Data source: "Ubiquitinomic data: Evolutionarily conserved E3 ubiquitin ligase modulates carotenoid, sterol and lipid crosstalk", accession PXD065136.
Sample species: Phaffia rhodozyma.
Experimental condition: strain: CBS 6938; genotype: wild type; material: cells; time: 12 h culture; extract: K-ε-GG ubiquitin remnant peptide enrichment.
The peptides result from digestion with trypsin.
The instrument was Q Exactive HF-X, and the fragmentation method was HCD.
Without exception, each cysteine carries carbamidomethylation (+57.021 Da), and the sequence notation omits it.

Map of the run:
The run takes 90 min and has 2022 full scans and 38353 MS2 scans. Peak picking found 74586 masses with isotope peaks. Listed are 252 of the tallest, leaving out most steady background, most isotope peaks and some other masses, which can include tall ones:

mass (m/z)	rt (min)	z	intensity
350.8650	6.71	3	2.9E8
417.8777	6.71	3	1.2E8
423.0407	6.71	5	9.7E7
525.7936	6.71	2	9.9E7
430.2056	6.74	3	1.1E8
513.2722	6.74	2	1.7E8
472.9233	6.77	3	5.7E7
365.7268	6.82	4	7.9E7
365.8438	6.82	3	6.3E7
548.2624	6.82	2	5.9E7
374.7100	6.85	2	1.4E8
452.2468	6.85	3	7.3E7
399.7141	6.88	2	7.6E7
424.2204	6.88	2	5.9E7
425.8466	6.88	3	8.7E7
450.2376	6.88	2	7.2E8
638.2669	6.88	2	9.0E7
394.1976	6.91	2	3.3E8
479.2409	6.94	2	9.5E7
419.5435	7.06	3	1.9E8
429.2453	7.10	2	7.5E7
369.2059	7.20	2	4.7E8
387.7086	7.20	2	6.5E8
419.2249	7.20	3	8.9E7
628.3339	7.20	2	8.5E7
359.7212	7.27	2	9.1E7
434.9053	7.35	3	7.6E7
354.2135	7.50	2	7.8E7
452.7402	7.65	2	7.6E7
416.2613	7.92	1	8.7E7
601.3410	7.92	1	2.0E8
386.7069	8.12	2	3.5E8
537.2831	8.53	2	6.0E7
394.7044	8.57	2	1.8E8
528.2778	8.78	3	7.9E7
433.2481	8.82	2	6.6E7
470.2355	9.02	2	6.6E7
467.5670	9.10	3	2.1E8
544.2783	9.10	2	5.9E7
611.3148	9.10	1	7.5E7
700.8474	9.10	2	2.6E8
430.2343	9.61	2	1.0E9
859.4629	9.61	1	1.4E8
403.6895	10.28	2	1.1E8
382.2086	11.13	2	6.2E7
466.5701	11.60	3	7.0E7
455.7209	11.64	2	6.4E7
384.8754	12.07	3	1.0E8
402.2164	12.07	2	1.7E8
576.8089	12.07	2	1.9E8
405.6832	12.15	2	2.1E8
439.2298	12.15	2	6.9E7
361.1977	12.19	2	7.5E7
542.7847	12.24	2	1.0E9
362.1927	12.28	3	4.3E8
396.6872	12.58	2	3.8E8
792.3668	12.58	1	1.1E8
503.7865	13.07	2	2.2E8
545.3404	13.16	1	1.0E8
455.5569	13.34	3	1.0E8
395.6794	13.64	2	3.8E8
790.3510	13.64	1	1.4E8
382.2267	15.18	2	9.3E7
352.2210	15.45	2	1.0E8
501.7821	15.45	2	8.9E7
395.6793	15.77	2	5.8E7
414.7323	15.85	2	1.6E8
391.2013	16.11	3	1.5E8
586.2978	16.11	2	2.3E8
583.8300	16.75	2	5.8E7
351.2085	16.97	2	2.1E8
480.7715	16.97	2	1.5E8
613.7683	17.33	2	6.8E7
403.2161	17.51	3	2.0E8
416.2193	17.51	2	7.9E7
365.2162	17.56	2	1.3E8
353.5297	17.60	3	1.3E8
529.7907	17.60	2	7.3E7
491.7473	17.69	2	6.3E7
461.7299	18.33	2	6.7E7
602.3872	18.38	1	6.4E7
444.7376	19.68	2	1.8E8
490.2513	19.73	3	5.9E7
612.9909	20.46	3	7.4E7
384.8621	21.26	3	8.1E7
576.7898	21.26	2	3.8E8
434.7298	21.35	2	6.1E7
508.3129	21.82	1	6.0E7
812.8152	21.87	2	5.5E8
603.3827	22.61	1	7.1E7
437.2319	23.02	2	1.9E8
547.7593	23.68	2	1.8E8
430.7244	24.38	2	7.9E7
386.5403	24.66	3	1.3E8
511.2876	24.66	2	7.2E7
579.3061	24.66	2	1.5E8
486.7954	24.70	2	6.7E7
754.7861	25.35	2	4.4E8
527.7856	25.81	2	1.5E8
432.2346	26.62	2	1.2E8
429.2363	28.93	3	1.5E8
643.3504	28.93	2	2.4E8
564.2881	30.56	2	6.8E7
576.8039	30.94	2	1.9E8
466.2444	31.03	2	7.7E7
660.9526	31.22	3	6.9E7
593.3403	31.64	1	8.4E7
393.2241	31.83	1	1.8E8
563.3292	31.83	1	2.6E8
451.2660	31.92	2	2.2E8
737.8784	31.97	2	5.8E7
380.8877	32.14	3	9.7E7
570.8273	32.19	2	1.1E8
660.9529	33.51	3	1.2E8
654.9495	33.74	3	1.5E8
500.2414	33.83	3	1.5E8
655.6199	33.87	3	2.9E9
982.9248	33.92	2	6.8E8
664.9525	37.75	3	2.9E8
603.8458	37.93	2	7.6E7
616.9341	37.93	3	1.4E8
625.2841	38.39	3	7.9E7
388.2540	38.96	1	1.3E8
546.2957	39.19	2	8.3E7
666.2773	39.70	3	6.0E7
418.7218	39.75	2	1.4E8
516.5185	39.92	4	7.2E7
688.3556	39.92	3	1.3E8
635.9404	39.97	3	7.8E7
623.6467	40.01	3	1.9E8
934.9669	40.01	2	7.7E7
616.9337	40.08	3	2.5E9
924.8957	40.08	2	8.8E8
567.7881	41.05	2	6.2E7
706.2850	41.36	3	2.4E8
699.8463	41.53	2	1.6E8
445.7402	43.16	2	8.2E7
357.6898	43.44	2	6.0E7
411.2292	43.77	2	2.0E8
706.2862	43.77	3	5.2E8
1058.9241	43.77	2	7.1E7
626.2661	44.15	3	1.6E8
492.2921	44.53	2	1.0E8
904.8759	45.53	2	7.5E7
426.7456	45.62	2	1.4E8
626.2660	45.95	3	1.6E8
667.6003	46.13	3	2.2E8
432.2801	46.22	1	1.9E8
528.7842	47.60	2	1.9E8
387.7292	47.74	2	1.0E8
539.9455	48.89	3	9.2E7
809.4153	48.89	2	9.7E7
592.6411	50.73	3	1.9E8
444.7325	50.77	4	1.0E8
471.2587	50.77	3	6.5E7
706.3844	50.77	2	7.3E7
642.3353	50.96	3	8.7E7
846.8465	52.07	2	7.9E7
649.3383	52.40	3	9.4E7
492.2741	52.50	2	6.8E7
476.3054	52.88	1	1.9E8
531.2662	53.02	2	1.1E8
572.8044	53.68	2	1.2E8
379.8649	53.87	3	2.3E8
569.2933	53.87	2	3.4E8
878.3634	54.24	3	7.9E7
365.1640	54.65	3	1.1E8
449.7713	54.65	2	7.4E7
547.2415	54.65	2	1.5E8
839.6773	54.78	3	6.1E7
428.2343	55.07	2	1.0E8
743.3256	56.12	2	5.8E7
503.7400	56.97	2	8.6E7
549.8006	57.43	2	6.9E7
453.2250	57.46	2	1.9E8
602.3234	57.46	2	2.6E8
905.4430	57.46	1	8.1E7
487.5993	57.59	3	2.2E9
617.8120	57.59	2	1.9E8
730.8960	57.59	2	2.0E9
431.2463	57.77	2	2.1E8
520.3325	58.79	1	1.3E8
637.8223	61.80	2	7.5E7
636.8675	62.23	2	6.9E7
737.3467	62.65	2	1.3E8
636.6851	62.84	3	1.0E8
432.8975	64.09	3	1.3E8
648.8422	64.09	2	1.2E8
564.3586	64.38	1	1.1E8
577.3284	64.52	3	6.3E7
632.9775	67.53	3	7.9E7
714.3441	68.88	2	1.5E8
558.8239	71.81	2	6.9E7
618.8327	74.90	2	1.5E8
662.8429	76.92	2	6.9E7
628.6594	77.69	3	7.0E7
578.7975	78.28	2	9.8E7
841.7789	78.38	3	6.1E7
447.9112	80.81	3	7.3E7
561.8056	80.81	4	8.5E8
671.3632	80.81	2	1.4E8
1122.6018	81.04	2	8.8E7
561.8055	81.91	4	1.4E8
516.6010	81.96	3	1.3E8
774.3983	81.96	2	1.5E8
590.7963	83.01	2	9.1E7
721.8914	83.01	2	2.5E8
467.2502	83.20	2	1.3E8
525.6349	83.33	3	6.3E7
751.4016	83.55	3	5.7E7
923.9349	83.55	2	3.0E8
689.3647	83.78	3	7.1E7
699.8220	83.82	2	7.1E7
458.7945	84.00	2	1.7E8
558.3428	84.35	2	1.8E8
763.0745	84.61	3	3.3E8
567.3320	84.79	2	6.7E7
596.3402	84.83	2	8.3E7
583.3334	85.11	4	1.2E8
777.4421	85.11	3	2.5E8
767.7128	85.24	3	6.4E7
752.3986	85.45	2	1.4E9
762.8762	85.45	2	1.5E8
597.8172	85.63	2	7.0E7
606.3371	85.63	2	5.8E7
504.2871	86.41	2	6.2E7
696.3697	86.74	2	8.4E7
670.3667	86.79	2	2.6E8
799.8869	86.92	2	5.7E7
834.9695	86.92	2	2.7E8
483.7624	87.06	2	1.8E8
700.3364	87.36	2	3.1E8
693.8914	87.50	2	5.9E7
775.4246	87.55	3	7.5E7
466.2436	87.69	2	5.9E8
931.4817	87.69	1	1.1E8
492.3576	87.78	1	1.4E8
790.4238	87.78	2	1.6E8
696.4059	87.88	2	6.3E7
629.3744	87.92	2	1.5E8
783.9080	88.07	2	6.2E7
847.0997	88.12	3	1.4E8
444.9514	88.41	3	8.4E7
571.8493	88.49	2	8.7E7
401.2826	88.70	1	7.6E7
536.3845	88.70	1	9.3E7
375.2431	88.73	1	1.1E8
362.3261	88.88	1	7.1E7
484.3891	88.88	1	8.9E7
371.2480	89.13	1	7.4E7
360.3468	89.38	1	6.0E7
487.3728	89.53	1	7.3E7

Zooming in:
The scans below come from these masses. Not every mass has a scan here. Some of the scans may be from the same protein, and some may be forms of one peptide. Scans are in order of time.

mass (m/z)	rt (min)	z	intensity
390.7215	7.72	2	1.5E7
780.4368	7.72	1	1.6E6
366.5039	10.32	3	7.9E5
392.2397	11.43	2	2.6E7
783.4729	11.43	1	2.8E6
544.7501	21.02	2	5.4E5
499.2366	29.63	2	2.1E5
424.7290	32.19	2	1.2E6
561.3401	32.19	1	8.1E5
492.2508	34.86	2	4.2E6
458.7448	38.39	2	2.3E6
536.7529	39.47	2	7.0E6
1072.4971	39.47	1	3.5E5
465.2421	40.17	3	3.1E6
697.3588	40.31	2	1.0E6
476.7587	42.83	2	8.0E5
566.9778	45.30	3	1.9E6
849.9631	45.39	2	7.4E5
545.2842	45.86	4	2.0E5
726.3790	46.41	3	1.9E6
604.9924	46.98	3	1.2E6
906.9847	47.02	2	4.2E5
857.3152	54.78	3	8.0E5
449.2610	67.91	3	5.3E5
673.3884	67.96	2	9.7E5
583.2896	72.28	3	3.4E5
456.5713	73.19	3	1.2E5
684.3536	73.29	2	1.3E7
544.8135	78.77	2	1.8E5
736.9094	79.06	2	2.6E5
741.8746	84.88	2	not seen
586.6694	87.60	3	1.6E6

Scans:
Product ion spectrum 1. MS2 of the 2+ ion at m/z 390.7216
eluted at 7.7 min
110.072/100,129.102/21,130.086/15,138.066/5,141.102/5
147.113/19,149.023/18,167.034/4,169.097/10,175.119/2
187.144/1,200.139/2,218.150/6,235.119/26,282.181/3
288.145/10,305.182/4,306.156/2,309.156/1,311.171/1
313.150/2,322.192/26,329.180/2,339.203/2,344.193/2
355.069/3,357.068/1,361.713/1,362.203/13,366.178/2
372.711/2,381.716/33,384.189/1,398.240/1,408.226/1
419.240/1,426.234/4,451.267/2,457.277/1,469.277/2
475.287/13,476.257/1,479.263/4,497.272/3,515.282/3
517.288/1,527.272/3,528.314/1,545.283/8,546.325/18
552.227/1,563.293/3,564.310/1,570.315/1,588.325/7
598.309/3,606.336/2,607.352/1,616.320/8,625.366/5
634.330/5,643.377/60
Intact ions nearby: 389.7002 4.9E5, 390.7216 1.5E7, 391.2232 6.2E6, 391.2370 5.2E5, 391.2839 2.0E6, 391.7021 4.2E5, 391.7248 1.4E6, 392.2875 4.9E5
Peptide candidates: {"HPAIGSAK": "99%"}
Peak labels: y1+ 147.113 | y2+ 218.150 | y3+ 305.182 | y4+ 362.203 | y5+ 475.287 | y6+ 546.325 | y7+ 643.377 | y7++ 322.192 | b2+ 235.119 | b3+ 306.156 | b4+ 419.240 | b5+ 476.257 | b6+ 563.293 | b7+ 634.330 | y1-H2O+ 129.102 | y1-NH3+ 130.086 | y2-H2O+ 200.139 | y4-H2O+ 344.193 | y5-H2O+ 457.277 | y6-H2O+ 528.314 | y7-H2O+ 625.366 | b3-H2O+ 288.145 | b6-H2O+ 545.283 | b7-H2O+ 616.320 | a7+ 606.336 | precursor-H2O++ 381.716 | int(PA-CO) 141.102 | int(PA) 169.097 | int(PAI) 282.181 | int(AIGS) 329.180 | int(PAIG) 339.203 | int(PAIGS) 426.234 | int(PAIGSA) 497.272 | Imm-H 110.072

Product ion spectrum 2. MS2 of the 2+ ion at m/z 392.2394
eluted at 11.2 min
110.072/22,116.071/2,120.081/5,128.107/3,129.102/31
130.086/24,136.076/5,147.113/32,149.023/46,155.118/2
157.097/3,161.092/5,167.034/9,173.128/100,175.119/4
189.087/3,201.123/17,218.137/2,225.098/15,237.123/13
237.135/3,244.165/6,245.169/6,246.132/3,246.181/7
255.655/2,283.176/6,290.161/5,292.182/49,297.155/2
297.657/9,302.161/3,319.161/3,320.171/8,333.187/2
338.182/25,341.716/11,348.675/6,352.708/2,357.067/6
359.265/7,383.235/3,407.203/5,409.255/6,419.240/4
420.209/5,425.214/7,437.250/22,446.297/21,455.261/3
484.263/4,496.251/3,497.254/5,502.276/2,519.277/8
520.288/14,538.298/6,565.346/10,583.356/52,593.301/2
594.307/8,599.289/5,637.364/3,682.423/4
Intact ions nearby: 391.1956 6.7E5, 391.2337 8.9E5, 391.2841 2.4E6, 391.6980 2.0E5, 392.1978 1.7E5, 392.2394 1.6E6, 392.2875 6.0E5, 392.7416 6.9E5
Peptide candidates: {"TVHSLVK": "99%"}
Peak labels: y1+ 147.113 | y2+ 246.181 | y3+ 359.265 | y4+ 446.297 | y5+ 583.356 | y5++ 292.182 | y6+ 682.423 | y6++ 341.716 | b2+ 201.123 | b3+ 338.182 | b4+ 425.214 | b5+ 538.298 | b6+ 637.364 | y1-H2O+ 129.102 | y1-NH3+ 130.086 | y5-H2O+ 565.346 | y5-H2O++ 283.176 | b3-H2O+ 320.171 | b4-H2O+ 407.203 | b5-H2O+ 520.288 | a2+ 173.128 | precursor-H2O++ 383.235 | int(HS) 225.098 | int(VH) 237.135 | int(VHSL) 437.250 | Imm-H 110.072

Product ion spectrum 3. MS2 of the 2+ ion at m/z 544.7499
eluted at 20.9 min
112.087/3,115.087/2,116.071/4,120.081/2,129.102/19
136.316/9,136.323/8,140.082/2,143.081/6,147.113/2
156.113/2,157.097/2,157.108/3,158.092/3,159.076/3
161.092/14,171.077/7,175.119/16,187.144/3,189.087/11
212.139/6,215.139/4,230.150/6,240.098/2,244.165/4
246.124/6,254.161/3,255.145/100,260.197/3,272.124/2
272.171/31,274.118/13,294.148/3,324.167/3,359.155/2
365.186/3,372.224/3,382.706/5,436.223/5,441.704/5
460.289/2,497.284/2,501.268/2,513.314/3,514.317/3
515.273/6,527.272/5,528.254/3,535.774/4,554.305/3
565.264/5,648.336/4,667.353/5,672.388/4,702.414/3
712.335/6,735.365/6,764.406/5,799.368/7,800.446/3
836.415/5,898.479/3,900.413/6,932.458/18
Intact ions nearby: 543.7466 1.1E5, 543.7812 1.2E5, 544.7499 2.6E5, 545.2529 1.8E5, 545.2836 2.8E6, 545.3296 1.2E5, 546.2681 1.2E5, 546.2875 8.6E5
Peptide candidates: {"TSTSFEAAM[+15.9949]K": "99%"}
Peak labels: y1+ 147.113 | y2+ 294.148 | y3+ 365.186 | y4+ 436.223 | y5+ 565.264 | y6+ 712.335 | y7+ 799.368 | y8+ 900.413 | b2+ 189.087 | y1-H2O+ 129.102 | y2-CH4SO+ 230.150 | y4-CH4SO+ 372.224 | y5-CH4SO+ 501.268 | y6-CH4SO+ 648.336 | y7-CH4SO+ 735.365 | y8-CH4SO+ 836.415 | y8-H2O++ 441.704 | b2-H2O+ 171.077 | b3-H2O+ 272.124 | b4-H2O+ 359.155 | a2+ 161.092 | Imm-F 120.081

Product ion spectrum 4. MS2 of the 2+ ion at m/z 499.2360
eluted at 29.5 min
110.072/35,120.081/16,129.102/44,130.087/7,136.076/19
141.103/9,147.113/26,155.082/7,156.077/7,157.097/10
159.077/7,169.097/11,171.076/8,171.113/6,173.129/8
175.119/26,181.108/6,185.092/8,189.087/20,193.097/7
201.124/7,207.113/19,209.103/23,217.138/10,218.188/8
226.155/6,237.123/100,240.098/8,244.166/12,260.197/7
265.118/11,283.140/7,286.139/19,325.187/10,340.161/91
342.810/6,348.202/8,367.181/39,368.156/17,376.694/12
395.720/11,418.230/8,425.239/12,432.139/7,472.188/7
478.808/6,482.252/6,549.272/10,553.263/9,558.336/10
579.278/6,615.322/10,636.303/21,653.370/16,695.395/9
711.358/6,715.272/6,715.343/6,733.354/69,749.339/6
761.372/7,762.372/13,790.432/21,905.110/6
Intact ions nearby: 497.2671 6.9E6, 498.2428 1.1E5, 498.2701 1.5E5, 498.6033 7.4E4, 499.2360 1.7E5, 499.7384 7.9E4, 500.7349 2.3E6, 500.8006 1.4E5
Peptide candidates: {"TYPSMSSPK": "99%"}
Peak labels: y1+ 147.113 | y2+ 244.166 | y4+ 418.230 | y5+ 549.272 | y6+ 636.303 | y7+ 733.354 | y7++ 367.181 | b2+ 265.118 | y1-H2O+ 129.102 | y1-NH3+ 130.087 | y2-H2O+ 226.155 | y7-H2O+ 715.343 | a2+ 237.123 | Imm-Y 136.076

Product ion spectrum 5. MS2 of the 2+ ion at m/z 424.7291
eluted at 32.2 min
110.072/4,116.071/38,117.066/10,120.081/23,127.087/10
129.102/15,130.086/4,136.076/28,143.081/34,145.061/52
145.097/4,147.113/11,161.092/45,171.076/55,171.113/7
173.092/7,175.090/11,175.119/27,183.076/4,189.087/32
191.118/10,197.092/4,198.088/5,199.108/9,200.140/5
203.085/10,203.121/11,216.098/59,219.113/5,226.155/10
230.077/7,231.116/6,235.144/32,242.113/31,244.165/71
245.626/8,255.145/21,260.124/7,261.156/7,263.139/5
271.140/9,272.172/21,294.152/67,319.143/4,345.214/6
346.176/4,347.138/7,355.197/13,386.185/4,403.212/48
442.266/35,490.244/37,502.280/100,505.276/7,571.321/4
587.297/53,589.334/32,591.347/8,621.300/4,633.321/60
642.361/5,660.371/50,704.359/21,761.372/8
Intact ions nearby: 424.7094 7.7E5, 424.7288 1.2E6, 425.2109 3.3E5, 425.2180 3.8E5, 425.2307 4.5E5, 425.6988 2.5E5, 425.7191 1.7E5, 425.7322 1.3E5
Peptide candidates: {"STAFPTPK": "99%"}
Peak labels: y1+ 147.113 | y2+ 244.165 | y3+ 345.214 | y4+ 442.266 | y5+ 589.334 | y6+ 660.371 | b2+ 189.087 | b3+ 260.124 | y1-H2O+ 129.102 | y1-NH3+ 130.086 | y2-H2O+ 226.155 | y5-H2O+ 571.321 | y6-H2O+ 642.361 | b2-H2O+ 171.076 | b3-H2O+ 242.113 | a2+ 161.092 | int(FPT) 346.176 | Imm-F 120.081
Looks chimeric with: SGAMVMPR [z=2] - b2+ 145.061 | y1+ 175.119 | b3+ 216.098 | y2+ 272.172 | b4+ 347.138 | y3+ 403.212 | y4+ 502.280 | y5+ 633.321 | y6+ 704.359

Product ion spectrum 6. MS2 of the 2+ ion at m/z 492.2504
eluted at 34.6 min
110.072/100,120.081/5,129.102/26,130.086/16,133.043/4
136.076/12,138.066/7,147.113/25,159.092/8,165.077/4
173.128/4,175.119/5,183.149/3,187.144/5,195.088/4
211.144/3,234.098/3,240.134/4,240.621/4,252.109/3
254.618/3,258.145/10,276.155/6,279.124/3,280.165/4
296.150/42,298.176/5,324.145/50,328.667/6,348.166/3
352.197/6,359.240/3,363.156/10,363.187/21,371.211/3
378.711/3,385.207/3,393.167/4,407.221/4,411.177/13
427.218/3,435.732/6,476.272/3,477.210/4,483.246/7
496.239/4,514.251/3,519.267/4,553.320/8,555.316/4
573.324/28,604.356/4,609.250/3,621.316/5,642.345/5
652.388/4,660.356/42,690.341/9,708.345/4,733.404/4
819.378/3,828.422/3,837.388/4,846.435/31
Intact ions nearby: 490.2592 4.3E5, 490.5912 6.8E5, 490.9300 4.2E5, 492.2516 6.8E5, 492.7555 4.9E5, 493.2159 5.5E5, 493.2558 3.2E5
Peptide candidates: {"HWSPLSEK": "99%"}
Peak labels: y1+ 147.113 | y2+ 276.155 | y3+ 363.187 | y4+ 476.272 | y5+ 573.324 | y6+ 660.356 | y7+ 846.435 | b2+ 324.145 | b3+ 411.177 | b4++ 254.618 | b5+ 621.316 | b6+ 708.345 | b7+ 837.388 | y1-H2O+ 129.102 | y1-NH3+ 130.086 | y2-H2O+ 258.145 | y5-H2O+ 555.316 | y6-H2O+ 642.345 | y7-H2O+ 828.422 | b3-H2O+ 393.167 | b6-H2O+ 690.341 | b7-H2O+ 819.378 | a2+ 296.150 | precursor-H2O++ 483.246 | int(PL-CO) 183.149 | int(PL) 211.144 | int(SPL-H2O) 280.165 | int(SPL) 298.176 | int(SPLS) 385.207 | int(PLSE) 427.218 | Imm-H 110.072 | Imm-W 159.092

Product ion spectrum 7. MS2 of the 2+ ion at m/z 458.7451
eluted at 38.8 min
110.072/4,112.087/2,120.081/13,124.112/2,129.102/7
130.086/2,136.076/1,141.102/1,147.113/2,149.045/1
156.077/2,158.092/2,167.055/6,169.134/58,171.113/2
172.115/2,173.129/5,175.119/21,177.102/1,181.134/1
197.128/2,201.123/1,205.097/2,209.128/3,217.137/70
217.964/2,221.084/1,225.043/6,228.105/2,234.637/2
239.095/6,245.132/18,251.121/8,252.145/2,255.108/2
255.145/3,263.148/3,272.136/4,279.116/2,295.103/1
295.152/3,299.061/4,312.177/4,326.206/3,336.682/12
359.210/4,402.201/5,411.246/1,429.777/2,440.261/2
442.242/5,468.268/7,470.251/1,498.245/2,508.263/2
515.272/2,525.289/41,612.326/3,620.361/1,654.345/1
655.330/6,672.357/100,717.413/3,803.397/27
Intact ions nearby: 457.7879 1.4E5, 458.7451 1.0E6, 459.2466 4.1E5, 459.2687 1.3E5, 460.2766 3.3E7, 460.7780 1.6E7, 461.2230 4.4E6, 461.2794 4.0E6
Peptide candidates: {"IMFGGVHR": "99%"}
Peak labels: y1+ 175.119 | y2+ 312.177 | y3+ 411.246 | y4+ 468.268 | y4++ 234.637 | y5+ 525.289 | y5++ 263.148 | y6+ 672.357 | y6++ 336.682 | y7+ 803.397 | y7++ 402.201 | b2+ 245.132 | y1-NH3+ 158.092 | y2-NH3+ 295.152 | y5-NH3+ 508.263 | y6-NH3+ 655.330 | a2+ 217.137 | int(FG-CO) 177.102 | int(FG) 205.097 | int(MF-CO) 251.121 | int(MF) 279.116 | Imm-H 110.072 | Imm-R-NH3 112.087 | Imm-F 120.081

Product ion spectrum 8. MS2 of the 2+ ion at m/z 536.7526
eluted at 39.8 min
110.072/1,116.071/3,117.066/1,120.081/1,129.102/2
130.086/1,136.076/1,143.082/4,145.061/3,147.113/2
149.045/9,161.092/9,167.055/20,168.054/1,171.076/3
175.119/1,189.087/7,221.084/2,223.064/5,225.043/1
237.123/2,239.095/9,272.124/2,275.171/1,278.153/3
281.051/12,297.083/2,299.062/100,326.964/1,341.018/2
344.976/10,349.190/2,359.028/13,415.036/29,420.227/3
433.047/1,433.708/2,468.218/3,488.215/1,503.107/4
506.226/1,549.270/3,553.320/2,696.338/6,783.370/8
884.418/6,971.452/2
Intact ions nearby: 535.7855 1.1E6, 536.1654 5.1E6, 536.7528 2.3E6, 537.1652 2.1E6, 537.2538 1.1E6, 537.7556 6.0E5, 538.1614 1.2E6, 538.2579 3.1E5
Against scan 3, the neutral mass is about 15.99 Da lighter. Recurring here: that scan's b2+ and y1+. Shifted by that mass: scan 3's y2+ to 278.153, y3+ to 349.190, y4+ to 420.227, y5+ to 549.270, y6+ to 696.338.
Peptide candidates: {"TSTSFEAAMK": "99%"}
Peak labels: y1+ 147.113 | y2+ 278.153 | y3+ 349.190 | y4+ 420.227 | y5+ 549.270 | y6+ 696.338 | y7+ 783.370 | y8+ 884.418 | y9+ 971.452 | b2+ 189.087 | y1-H2O+ 129.102 | y1-NH3+ 130.086 | y8-H2O++ 433.708 | b2-H2O+ 171.076 | b3-H2O+ 272.124 | b5-H2O+ 506.226 | a2+ 161.092 | Imm-F 120.081

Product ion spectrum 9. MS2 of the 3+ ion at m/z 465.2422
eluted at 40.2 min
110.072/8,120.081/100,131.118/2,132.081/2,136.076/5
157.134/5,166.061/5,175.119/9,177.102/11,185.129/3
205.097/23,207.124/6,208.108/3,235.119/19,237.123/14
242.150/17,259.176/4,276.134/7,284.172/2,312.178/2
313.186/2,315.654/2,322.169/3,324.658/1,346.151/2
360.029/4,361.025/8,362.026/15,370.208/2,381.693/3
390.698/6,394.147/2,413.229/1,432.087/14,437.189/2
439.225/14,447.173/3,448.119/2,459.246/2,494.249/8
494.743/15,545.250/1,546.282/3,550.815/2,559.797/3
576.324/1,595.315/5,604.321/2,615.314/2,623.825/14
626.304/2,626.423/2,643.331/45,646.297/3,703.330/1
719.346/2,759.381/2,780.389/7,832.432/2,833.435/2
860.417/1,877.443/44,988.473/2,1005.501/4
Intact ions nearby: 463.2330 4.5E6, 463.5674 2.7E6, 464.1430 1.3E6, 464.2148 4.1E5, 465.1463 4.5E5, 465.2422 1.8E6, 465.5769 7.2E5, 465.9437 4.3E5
Peptide candidates: {"FGAIQPHPSFHR": "99%"}
Peak labels: y1+ 175.119 | y2+ 312.178 | y3+ 459.246 | y4+ 546.282 | y5+ 643.331 | y5++ 322.169 | y6+ 780.389 | y6++ 390.698 | y7+ 877.443 | y7++ 439.225 | y8+ 1005.501 | y9++ 559.797 | y10++ 595.315 | y11++ 623.825 | b2+ 205.097 | b3+ 276.134 | y5-NH3+ 626.304 | y6-H2O++ 381.693 | y7-NH3+ 860.417 | y8-NH3+ 988.473 | y8-H2O++ 494.249 | y8-NH3++ 494.743 | y11-NH3++ 615.314 | a2+ 177.102 | int(AI-CO) 157.134 | int(AI) 185.129 | int(PH-CO) 207.124 | int(PH) 235.119 | int(IQ) 242.150 | int(AIQ) 313.186 | int(GAIQ) 370.208 | int(PHPSFH) 703.330 | Imm-H 110.072 | Imm-F 120.081

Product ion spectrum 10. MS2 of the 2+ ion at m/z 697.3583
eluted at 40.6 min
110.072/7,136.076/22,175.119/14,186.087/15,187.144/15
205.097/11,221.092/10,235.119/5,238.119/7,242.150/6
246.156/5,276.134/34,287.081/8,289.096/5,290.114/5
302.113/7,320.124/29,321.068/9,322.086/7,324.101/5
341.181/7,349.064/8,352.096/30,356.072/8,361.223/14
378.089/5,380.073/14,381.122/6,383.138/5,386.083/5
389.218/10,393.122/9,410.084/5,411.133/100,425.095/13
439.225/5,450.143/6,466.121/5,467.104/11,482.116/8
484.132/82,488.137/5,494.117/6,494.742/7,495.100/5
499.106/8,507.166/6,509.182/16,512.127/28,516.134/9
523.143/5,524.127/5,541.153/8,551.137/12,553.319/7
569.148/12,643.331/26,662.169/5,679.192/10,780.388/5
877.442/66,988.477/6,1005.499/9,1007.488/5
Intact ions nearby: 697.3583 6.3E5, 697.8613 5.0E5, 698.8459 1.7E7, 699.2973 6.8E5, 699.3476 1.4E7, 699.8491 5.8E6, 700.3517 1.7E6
The same neutral mass as scan 9, at another charge and at about the same time. Recurring here: scan 9's b2+, b3+, y1+, y5+, y6+, y7+, y7++ and y8+.
Peptide candidates: {"FGAIQPHPSFHR": "99%"}
Peak labels: y1+ 175.119 | y5+ 643.331 | y6+ 780.388 | y7+ 877.442 | y7++ 439.225 | y8+ 1005.499 | b2+ 205.097 | b3+ 276.134 | b4+ 389.218 | y8-NH3+ 988.477 | y8-NH3++ 494.742 | a4+ 361.223 | int(GAI) 242.150 | Imm-H 110.072

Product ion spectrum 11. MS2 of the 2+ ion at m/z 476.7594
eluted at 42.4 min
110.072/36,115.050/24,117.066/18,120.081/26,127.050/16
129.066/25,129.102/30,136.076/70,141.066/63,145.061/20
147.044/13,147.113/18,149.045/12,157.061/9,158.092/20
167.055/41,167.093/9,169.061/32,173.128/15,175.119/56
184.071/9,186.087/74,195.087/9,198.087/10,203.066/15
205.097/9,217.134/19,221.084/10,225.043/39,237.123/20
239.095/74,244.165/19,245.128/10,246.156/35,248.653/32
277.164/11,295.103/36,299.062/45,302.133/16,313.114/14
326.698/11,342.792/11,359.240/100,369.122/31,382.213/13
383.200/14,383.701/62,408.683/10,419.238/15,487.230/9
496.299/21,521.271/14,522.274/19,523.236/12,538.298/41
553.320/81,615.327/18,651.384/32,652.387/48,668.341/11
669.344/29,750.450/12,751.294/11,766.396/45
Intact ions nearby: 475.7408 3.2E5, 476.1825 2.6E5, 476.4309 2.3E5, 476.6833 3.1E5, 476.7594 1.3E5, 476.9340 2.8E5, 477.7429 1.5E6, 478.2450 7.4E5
Peptide candidates: {"SDVLYVTR": "95%"}
Peak labels: y1+ 175.119 | y4+ 538.298 | y5+ 651.384 | y6+ 750.450 | b2+ 203.066 | b3+ 302.133 | y1-NH3+ 158.092 | y4-NH3+ 521.271 | Imm-Y 136.076

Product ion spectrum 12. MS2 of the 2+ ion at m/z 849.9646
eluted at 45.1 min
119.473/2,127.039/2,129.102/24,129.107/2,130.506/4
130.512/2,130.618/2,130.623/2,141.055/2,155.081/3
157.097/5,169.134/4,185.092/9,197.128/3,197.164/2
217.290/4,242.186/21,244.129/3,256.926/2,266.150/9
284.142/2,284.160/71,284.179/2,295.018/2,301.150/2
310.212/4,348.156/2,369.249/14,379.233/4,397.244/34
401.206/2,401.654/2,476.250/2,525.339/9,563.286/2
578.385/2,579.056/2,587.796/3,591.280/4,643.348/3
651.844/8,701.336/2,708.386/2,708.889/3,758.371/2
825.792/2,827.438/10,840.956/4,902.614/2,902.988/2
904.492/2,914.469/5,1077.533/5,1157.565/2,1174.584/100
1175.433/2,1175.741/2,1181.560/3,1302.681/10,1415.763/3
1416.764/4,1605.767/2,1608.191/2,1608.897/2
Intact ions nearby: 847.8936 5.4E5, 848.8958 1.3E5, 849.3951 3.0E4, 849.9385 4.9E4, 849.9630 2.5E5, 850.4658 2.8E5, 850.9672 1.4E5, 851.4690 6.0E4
Peptide candidates: {"SPVLKPYSPSPGQVSR": "99%"}
Peak labels: y6+ 643.348 | y8+ 827.438 | y9+ 914.469 | y10+ 1077.533 | y11+ 1174.584 | y11++ 587.796 | y12+ 1302.681 | y12++ 651.844 | y13+ 1415.763 | y13++ 708.386 | b2+ 185.092 | b3+ 284.160 | b4+ 397.244 | b5+ 525.339 | y11-NH3+ 1157.565 | b3-H2O+ 266.150 | b4-H2O+ 379.233 | a2+ 157.097 | a4+ 369.249 | precursor-H2O++ 840.956 | int(PG) 155.081 | int(PV-CO) 169.134 | int(PV) 197.128 | int(LK) 242.186 | int(PVL) 310.212 | int(PYS) 348.156 | int(KPYS) 476.250 | y13++ isotope 708.889 | y13+ isotope 1416.764

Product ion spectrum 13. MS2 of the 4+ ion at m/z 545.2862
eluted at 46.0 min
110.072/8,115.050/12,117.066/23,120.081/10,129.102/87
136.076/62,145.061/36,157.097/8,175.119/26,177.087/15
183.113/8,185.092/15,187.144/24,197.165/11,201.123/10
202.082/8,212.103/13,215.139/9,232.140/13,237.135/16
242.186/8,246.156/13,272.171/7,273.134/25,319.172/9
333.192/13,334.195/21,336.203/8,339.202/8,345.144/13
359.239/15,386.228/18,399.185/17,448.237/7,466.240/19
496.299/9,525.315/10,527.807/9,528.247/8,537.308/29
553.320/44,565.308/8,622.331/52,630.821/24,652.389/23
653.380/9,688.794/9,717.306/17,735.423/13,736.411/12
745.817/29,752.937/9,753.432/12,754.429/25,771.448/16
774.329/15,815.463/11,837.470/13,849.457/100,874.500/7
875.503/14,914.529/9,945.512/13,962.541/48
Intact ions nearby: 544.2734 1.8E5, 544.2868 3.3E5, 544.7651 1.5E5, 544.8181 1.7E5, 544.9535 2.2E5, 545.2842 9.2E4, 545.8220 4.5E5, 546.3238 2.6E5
Peptide candidates: {"ARPTVQTYPSMSSPK[+114.0429]ISGR as its M+1 isotope": "99%"}
Peak labels: y1+ 175.119 | y2+ 232.140 | y3+ 319.172 | y6+ 771.448 | y6++ 386.228 | y8+ 945.512 | y11++ 630.821 | b5+ 525.315 | b6+ 653.380 | b7+ 754.429 | y6-H2O+ 753.432 | b7-H2O+ 736.411 | Imm-Y 136.076

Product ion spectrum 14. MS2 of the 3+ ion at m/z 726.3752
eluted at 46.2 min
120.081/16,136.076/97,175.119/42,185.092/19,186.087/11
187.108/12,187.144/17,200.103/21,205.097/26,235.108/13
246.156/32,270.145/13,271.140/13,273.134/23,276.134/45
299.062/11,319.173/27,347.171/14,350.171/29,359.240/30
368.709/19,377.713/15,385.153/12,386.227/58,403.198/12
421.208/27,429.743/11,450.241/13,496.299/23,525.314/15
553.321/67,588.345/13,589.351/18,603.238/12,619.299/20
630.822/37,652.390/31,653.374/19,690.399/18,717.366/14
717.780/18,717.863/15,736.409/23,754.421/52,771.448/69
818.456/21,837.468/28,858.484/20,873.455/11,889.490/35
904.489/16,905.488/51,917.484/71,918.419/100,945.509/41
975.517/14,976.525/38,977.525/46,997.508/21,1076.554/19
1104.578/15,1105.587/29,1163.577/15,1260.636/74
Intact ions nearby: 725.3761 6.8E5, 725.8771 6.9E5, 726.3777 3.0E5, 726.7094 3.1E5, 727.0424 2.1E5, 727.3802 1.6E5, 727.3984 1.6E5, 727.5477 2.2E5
Peptide candidates: {"ARPTVQTYPSMSSPK[+114.0429]ISGR": "99%"}
Peak labels: y1+ 175.119 | y3+ 319.173 | y6+ 771.448 | y6++ 386.227 | y7+ 858.484 | y7++ 429.743 | y8+ 945.509 | y9+ 1076.554 | y10+ 1163.577 | y11+ 1260.636 | y11++ 630.822 | b5+ 525.314 | b6+ 653.374 | b7+ 754.421 | b7++ 377.713 | b8+ 917.484 | b7-H2O+ 736.409 | b7-H2O++ 368.709 | b8-H2O++ 450.241 | b9-NH3+ 997.508 | a8+ 889.490 | int(PS) 185.092 | Imm-Y 136.076
Looks chimeric with: FGAAQASQTGATLAR [z=2] - b2+ 205.097 | y2+ 246.156 | b3+ 276.134 | b4+ 347.171 | y3+ 359.240 | y6+ 588.345 | y9+ 904.489 | y10+ 975.517

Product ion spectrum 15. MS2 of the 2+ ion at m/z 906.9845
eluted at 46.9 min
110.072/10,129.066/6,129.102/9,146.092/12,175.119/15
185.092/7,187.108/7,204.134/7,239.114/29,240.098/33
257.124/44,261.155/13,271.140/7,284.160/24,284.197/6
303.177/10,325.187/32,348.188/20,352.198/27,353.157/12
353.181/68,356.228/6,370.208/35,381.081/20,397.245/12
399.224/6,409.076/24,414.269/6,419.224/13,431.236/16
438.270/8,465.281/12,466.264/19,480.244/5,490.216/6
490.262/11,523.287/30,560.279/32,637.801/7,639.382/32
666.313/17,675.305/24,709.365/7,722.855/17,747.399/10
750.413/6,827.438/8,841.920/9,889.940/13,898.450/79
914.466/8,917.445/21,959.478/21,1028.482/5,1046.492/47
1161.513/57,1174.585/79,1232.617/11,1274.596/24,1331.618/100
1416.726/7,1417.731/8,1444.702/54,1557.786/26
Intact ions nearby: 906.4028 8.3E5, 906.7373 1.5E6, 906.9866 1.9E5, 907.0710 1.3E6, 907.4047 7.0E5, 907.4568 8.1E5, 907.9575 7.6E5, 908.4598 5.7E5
Compared with scan 12, the neutral mass is about 114.04 Da heavier. Shared peaks include that scan's b2+, b3+, b4+, y8+, y9+ and y11+. Shifted by that mass: scan 12's b5+ to 639.382, y12+ to 1416.726.
Peptide candidates: {"SPVLK[+114.0429]PYSPSPGQVSR": "90%"}
Peak labels: y1+ 175.119 | y8+ 827.438 | y9+ 914.466 | y11+ 1174.585 | y12+ 1416.726 | b2+ 185.092 | b3+ 284.160 | b4+ 397.245 | b5+ 639.382 | y12+ isotope 1417.731

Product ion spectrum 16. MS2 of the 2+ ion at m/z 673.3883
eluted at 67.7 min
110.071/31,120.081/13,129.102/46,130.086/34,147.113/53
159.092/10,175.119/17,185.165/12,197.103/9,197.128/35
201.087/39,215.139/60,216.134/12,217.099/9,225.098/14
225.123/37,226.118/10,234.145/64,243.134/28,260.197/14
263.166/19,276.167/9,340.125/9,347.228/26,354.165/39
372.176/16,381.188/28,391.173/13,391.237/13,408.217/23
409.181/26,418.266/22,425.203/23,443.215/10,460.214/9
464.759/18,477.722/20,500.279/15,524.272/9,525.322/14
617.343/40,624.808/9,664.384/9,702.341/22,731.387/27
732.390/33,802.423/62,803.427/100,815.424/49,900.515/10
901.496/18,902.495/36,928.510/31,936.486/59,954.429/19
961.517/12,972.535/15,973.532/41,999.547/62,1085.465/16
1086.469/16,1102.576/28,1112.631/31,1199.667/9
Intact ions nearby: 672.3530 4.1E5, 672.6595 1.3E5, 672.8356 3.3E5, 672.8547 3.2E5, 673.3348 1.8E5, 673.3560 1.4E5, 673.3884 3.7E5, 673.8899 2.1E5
Peptide candidates: {"TRSDIELIALSK": "99%"}
Peak labels: y1+ 147.113 | y2+ 234.145 | y3+ 347.228 | y4+ 418.266 | b4+ 460.214 | b6+ 702.341 | b7+ 815.424 | b7++ 408.217 | b8+ 928.510 | b8++ 464.759 | b9+ 999.547 | b9++ 500.279 | b10+ 1112.631 | b11+ 1199.667 | y1-H2O+ 129.102 | y1-NH3+ 130.086 | y2-H2O+ 216.134 | a8+ 900.515 | precursor-H2O++ 664.384
Looks chimeric with: ELEAVANPIMTR [z=2] - y1+ 175.119 | b2+ 243.134 | y2+ 276.167 | b3+ 372.176 | b4+ 443.215 | y5+ 617.343 | y6+ 731.387 | y7+ 802.423 | y8+ 901.496 | y9+ 972.535

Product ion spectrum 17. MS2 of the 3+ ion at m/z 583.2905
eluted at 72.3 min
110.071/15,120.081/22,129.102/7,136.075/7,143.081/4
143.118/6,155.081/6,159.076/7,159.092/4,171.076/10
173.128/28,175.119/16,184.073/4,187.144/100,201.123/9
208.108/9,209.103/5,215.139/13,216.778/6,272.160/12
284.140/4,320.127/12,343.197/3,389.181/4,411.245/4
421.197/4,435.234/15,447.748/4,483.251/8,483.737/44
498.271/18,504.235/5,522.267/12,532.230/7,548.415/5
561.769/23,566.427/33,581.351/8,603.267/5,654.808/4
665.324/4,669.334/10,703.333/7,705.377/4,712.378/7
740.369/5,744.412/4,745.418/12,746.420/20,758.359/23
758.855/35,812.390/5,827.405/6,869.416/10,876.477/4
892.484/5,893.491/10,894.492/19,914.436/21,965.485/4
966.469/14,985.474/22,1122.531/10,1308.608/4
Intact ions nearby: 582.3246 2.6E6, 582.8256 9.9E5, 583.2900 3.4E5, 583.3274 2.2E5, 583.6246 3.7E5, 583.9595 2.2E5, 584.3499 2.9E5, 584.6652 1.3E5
Peptide candidates: {"TIQPWHASSAFSPYR": "99%"}
Peak labels: y1+ 175.119 | y3+ 435.234 | y4+ 522.267 | y5+ 669.334 | y6+ 740.369 | y7+ 827.405 | y8+ 914.436 | y9+ 985.474 | y10+ 1122.531 | y10++ 561.769 | y11+ 1308.608 | y11++ 654.808 | y12++ 703.333 | b2+ 215.139 | b3+ 343.197 | y13-H2O++ 758.359 | y13-NH3++ 758.855 | a2+ 187.144 | int(AS) 159.076 | int(HA) 209.103 | int(PW) 284.140 | int(PWH) 421.197 | Imm-H 110.071 | Imm-F 120.081 | Imm-Y 136.075 | Imm-W 159.092

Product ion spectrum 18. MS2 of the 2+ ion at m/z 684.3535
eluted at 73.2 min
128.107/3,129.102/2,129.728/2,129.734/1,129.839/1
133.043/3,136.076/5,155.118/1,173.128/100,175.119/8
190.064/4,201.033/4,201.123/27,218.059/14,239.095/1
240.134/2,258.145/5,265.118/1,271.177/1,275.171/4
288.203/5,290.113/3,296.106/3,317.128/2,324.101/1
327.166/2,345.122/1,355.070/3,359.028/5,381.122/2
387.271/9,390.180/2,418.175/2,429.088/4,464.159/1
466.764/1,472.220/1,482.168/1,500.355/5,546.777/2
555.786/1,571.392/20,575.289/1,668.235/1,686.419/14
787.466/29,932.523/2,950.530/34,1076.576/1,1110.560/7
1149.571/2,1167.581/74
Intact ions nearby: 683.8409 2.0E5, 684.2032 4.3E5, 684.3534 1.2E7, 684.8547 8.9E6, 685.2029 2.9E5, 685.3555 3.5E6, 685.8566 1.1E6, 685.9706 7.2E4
Peptide candidates: {"TVGCYTDAIVLR": "99%"}
Peak labels: y1+ 175.119 | y2+ 288.203 | y3+ 387.271 | y4+ 500.355 | y5+ 571.392 | y6+ 686.419 | y7+ 787.466 | y8+ 950.530 | y9+ 1110.560 | y9++ 555.786 | y10+ 1167.581 | b2+ 201.123 | b3+ 258.145 | b4+ 418.175 | y2-NH3+ 271.177 | y8-H2O+ 932.523 | y8-H2O++ 466.764 | y9-H2O++ 546.777 | y10-H2O+ 1149.571 | y10-H2O++ 575.289 | b3-H2O+ 240.134 | a2+ 173.128 | a4+ 390.180 | int(GC-CO) 190.064 | int(GC) 218.059 | int(YT) 265.118 | int(CY-CO) 296.106 | int(VGC) 317.128 | int(CY) 324.101 | int(GCY) 381.122 | int(GCYT) 482.168 | Imm-C(cam) 133.043 | Imm-Y 136.076

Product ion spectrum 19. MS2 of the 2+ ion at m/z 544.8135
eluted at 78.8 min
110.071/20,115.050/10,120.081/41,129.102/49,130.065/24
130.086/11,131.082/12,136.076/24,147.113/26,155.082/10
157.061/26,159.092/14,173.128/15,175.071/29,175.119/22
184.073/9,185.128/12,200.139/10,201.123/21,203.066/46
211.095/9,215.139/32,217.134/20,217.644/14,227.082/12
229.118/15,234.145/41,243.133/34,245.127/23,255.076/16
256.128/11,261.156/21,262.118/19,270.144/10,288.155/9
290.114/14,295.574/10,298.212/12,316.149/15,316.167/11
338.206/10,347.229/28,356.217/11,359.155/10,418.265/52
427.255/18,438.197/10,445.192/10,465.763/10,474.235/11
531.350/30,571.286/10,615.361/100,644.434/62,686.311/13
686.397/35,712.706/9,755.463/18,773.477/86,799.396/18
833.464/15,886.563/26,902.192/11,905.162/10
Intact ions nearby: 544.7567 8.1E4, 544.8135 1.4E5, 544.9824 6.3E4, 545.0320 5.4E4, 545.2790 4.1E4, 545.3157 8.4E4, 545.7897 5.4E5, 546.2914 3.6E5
Compared with scan 16, this peptide measures about 257.15 Da lighter. Recurring here: that scan's y1+, y2+, y3+ and y4+. Shifted by that mass: that scan's b4+ to 203.066 (b2+ here), b6+ to 445.192 (b4+ here).
Peptide candidates: {"SDIELIALSK": "99%"}
Peak labels: y1+ 147.113 | y2+ 234.145 | y3+ 347.229 | y4+ 418.265 | y5+ 531.350 | y6+ 644.434 | y7+ 773.477 | y8+ 886.563 | b2+ 203.066 | b3+ 316.149 | b4+ 445.192 | y1-H2O+ 129.102 | y1-NH3+ 130.086 | y7-H2O+ 755.463 | a2+ 175.071 | a3+ 288.155 | int(LIA) 298.212 | int(IEL-H2O) 338.206 | int(IEL) 356.217 | int(ELIA) 427.255
Looks chimeric with: TGPFAPFPVR [z=2] - y1+ 175.119 | b3+ 256.128 | b5+ 474.235 | b6+ 571.286 | y5+ 615.361 | y6+ 686.397 | y7+ 833.464

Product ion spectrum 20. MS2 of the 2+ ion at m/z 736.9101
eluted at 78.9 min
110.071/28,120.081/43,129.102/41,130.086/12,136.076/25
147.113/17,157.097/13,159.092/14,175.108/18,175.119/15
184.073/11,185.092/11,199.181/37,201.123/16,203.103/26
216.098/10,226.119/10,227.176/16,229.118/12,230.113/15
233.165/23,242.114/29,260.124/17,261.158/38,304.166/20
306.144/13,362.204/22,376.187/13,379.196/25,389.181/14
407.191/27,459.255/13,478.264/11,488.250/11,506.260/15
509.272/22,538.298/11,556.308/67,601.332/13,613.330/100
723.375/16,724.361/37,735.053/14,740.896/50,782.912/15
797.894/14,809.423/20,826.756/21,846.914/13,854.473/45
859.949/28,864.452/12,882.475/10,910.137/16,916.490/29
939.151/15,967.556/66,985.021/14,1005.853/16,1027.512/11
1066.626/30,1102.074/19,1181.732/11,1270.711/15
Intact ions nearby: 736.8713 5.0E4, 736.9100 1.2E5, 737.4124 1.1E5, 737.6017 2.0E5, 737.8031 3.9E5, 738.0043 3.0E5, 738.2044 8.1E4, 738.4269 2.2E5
Peptide candidates: {"TTGFVLIQGPPGTGK": "99%"}
Peak labels: y1+ 147.113 | y4+ 362.204 | y5+ 459.255 | y6+ 556.308 | y7+ 613.330 | y9+ 854.473 | y10+ 967.556 | y11+ 1066.626 | y13+ 1270.711 | b2+ 203.103 | b3+ 260.124 | b4+ 407.191 | b5+ 506.260 | y1-H2O+ 129.102 | y1-NH3+ 130.086 | y6-H2O+ 538.298 | y8-H2O+ 723.375 | y8-NH3+ 724.361 | b2-H2O+ 185.092 | b3-H2O+ 242.114 | b4-H2O+ 389.181 | b5-H2O+ 488.250 | b6-H2O+ 601.332 | a2+ 175.108 | a4+ 379.196 | a5+ 478.264 | int(LI-CO) 199.181 | int(GTG) 216.098 | int(LI) 227.176 | int(GFV) 304.166 | int(TGF) 306.144 | Imm-F 120.081

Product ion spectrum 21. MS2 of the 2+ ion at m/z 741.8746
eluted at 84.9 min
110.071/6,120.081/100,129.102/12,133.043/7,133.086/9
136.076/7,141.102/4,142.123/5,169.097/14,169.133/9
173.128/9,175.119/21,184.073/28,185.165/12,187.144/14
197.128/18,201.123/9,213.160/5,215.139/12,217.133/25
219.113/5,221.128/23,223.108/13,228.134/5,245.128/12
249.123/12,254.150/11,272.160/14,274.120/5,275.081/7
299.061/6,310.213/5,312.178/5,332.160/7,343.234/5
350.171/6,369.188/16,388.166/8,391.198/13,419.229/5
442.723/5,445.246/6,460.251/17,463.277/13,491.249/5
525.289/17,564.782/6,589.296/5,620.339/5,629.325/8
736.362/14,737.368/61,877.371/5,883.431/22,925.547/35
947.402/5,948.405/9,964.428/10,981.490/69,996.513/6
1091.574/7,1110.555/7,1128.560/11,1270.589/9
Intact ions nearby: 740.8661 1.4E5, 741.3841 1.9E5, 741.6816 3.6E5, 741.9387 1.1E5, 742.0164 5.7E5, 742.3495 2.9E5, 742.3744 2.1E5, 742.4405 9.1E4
Peptide candidates: {"VICNLFFEPSTR": "99%"}
Peak labels: y1+ 175.119 | y4+ 460.251 | y5+ 589.296 | y6+ 736.362 | y7+ 883.431 | y8+ 996.513 | y9+ 1110.555 | y10+ 1270.589 | b2+ 213.160 | a2+ 185.165 | int(ICN) 388.166 | Imm-F 120.081 | Imm-C(cam) 133.043

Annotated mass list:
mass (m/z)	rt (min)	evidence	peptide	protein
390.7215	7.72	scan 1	HPAIGSAK	Ammonium-dependent carbamoyl phosphate synthetase (A0A0F7SR08)
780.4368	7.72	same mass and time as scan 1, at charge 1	HPAIGSAK	Ammonium-dependent carbamoyl phosphate synthetase (A0A0F7SR08)
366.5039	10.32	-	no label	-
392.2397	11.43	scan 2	TVHSLVK	Ammonium-dependent carbamoyl phosphate synthetase (A0A0F7SR08)
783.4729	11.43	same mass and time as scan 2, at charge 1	TVHSLVK	Ammonium-dependent carbamoyl phosphate synthetase (A0A0F7SR08)
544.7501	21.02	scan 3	TSTSFEAAM[+15.9949]K	Ammonium-dependent carbamoyl phosphate synthetase (A0A0F7SR08)
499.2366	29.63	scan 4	TYPSMSSPK	Ammonium-dependent carbamoyl phosphate synthetase (A0A0F7SR08)
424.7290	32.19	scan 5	STAFPTPK	Ammonium-dependent carbamoyl phosphate synthetase (A0A0F7SR08)
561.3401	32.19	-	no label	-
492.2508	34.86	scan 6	HWSPLSEK	Ammonium-dependent carbamoyl phosphate synthetase (A0A0F7SR08)
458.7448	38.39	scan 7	IMFGGVHR	Ammonium-dependent carbamoyl phosphate synthetase (A0A0F7SR08)
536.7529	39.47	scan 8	TSTSFEAAMK	Ammonium-dependent carbamoyl phosphate synthetase (A0A0F7SR08)
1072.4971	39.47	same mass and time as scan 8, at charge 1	TSTSFEAAMK	Ammonium-dependent carbamoyl phosphate synthetase (A0A0F7SR08)
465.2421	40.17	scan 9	FGAIQPHPSFHR	Ammonium-dependent carbamoyl phosphate synthetase (A0A0F7SR08)
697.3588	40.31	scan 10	FGAIQPHPSFHR	Ammonium-dependent carbamoyl phosphate synthetase (A0A0F7SR08)
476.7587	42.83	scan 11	SDVLYVTR	Ammonium-dependent carbamoyl phosphate synthetase (A0A0F7SR08)
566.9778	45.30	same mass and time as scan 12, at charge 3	SPVLKPYSPSPGQVSR	Ammonium-dependent carbamoyl phosphate synthetase (A0A0F7SR08)
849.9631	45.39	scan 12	SPVLKPYSPSPGQVSR	Ammonium-dependent carbamoyl phosphate synthetase (A0A0F7SR08)
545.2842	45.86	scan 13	ARPTVQTYPSMSSPK[+114.0429]ISGR as its M+1 isotope	Ammonium-dependent carbamoyl phosphate synthetase (A0A0F7SR08)
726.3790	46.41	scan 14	ARPTVQTYPSMSSPK[+114.0429]ISGR	Ammonium-dependent carbamoyl phosphate synthetase (A0A0F7SR08)
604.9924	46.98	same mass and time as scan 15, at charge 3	SPVLK[+114.0429]PYSPSPGQVSR	Ammonium-dependent carbamoyl phosphate synthetase (A0A0F7SR08)
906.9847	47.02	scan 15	SPVLK[+114.0429]PYSPSPGQVSR	Ammonium-dependent carbamoyl phosphate synthetase (A0A0F7SR08)
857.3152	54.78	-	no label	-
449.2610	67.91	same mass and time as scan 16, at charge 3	TRSDIELIALSK	Ammonium-dependent carbamoyl phosphate synthetase (A0A0F7SR08)
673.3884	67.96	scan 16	TRSDIELIALSK	Ammonium-dependent carbamoyl phosphate synthetase (A0A0F7SR08)
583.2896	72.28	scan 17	TIQPWHASSAFSPYR	Helicase sen1 (A0A0F7SHP3)
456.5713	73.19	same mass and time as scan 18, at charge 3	TVGCYTDAIVLR	Ammonium-dependent carbamoyl phosphate synthetase (A0A0F7SR08)
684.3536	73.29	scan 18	TVGCYTDAIVLR	Ammonium-dependent carbamoyl phosphate synthetase (A0A0F7SR08)
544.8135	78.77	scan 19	SDIELIALSK	Ammonium-dependent carbamoyl phosphate synthetase (A0A0F7SR08)
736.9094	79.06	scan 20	TTGFVLIQGPPGTGK	Helicase sen1 (A0A0F7SHP3)
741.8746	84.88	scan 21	VICNLFFEPSTR	Ammonium-dependent carbamoyl phosphate synthetase (A0A0F7SR08)
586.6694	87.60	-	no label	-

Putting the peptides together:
- Scans 1, 2, 3, 4, 5, 6, 7, 8, 9, 10, 11, 12, 13, 14, 15, 16, 18, 19 and 21: 15 peptides of Ammonium-dependent carbamoyl phosphate synthetase (A0A0F7SR08, Phaffia rhodozyma). These scans cover residues 1778-1789, 1909-1932, 1975-2009, 2024-2035, 2076-2097, 2125-2144, 2198-2204 and 2251-2258 of its 2335 residues.
- Scans 17 and 20: 2 peptides of Helicase sen1 (A0A0F7SHP3, Phaffia rhodozyma). These scans cover residues 1531-1545 and 1858-1872 of its 2297 residues.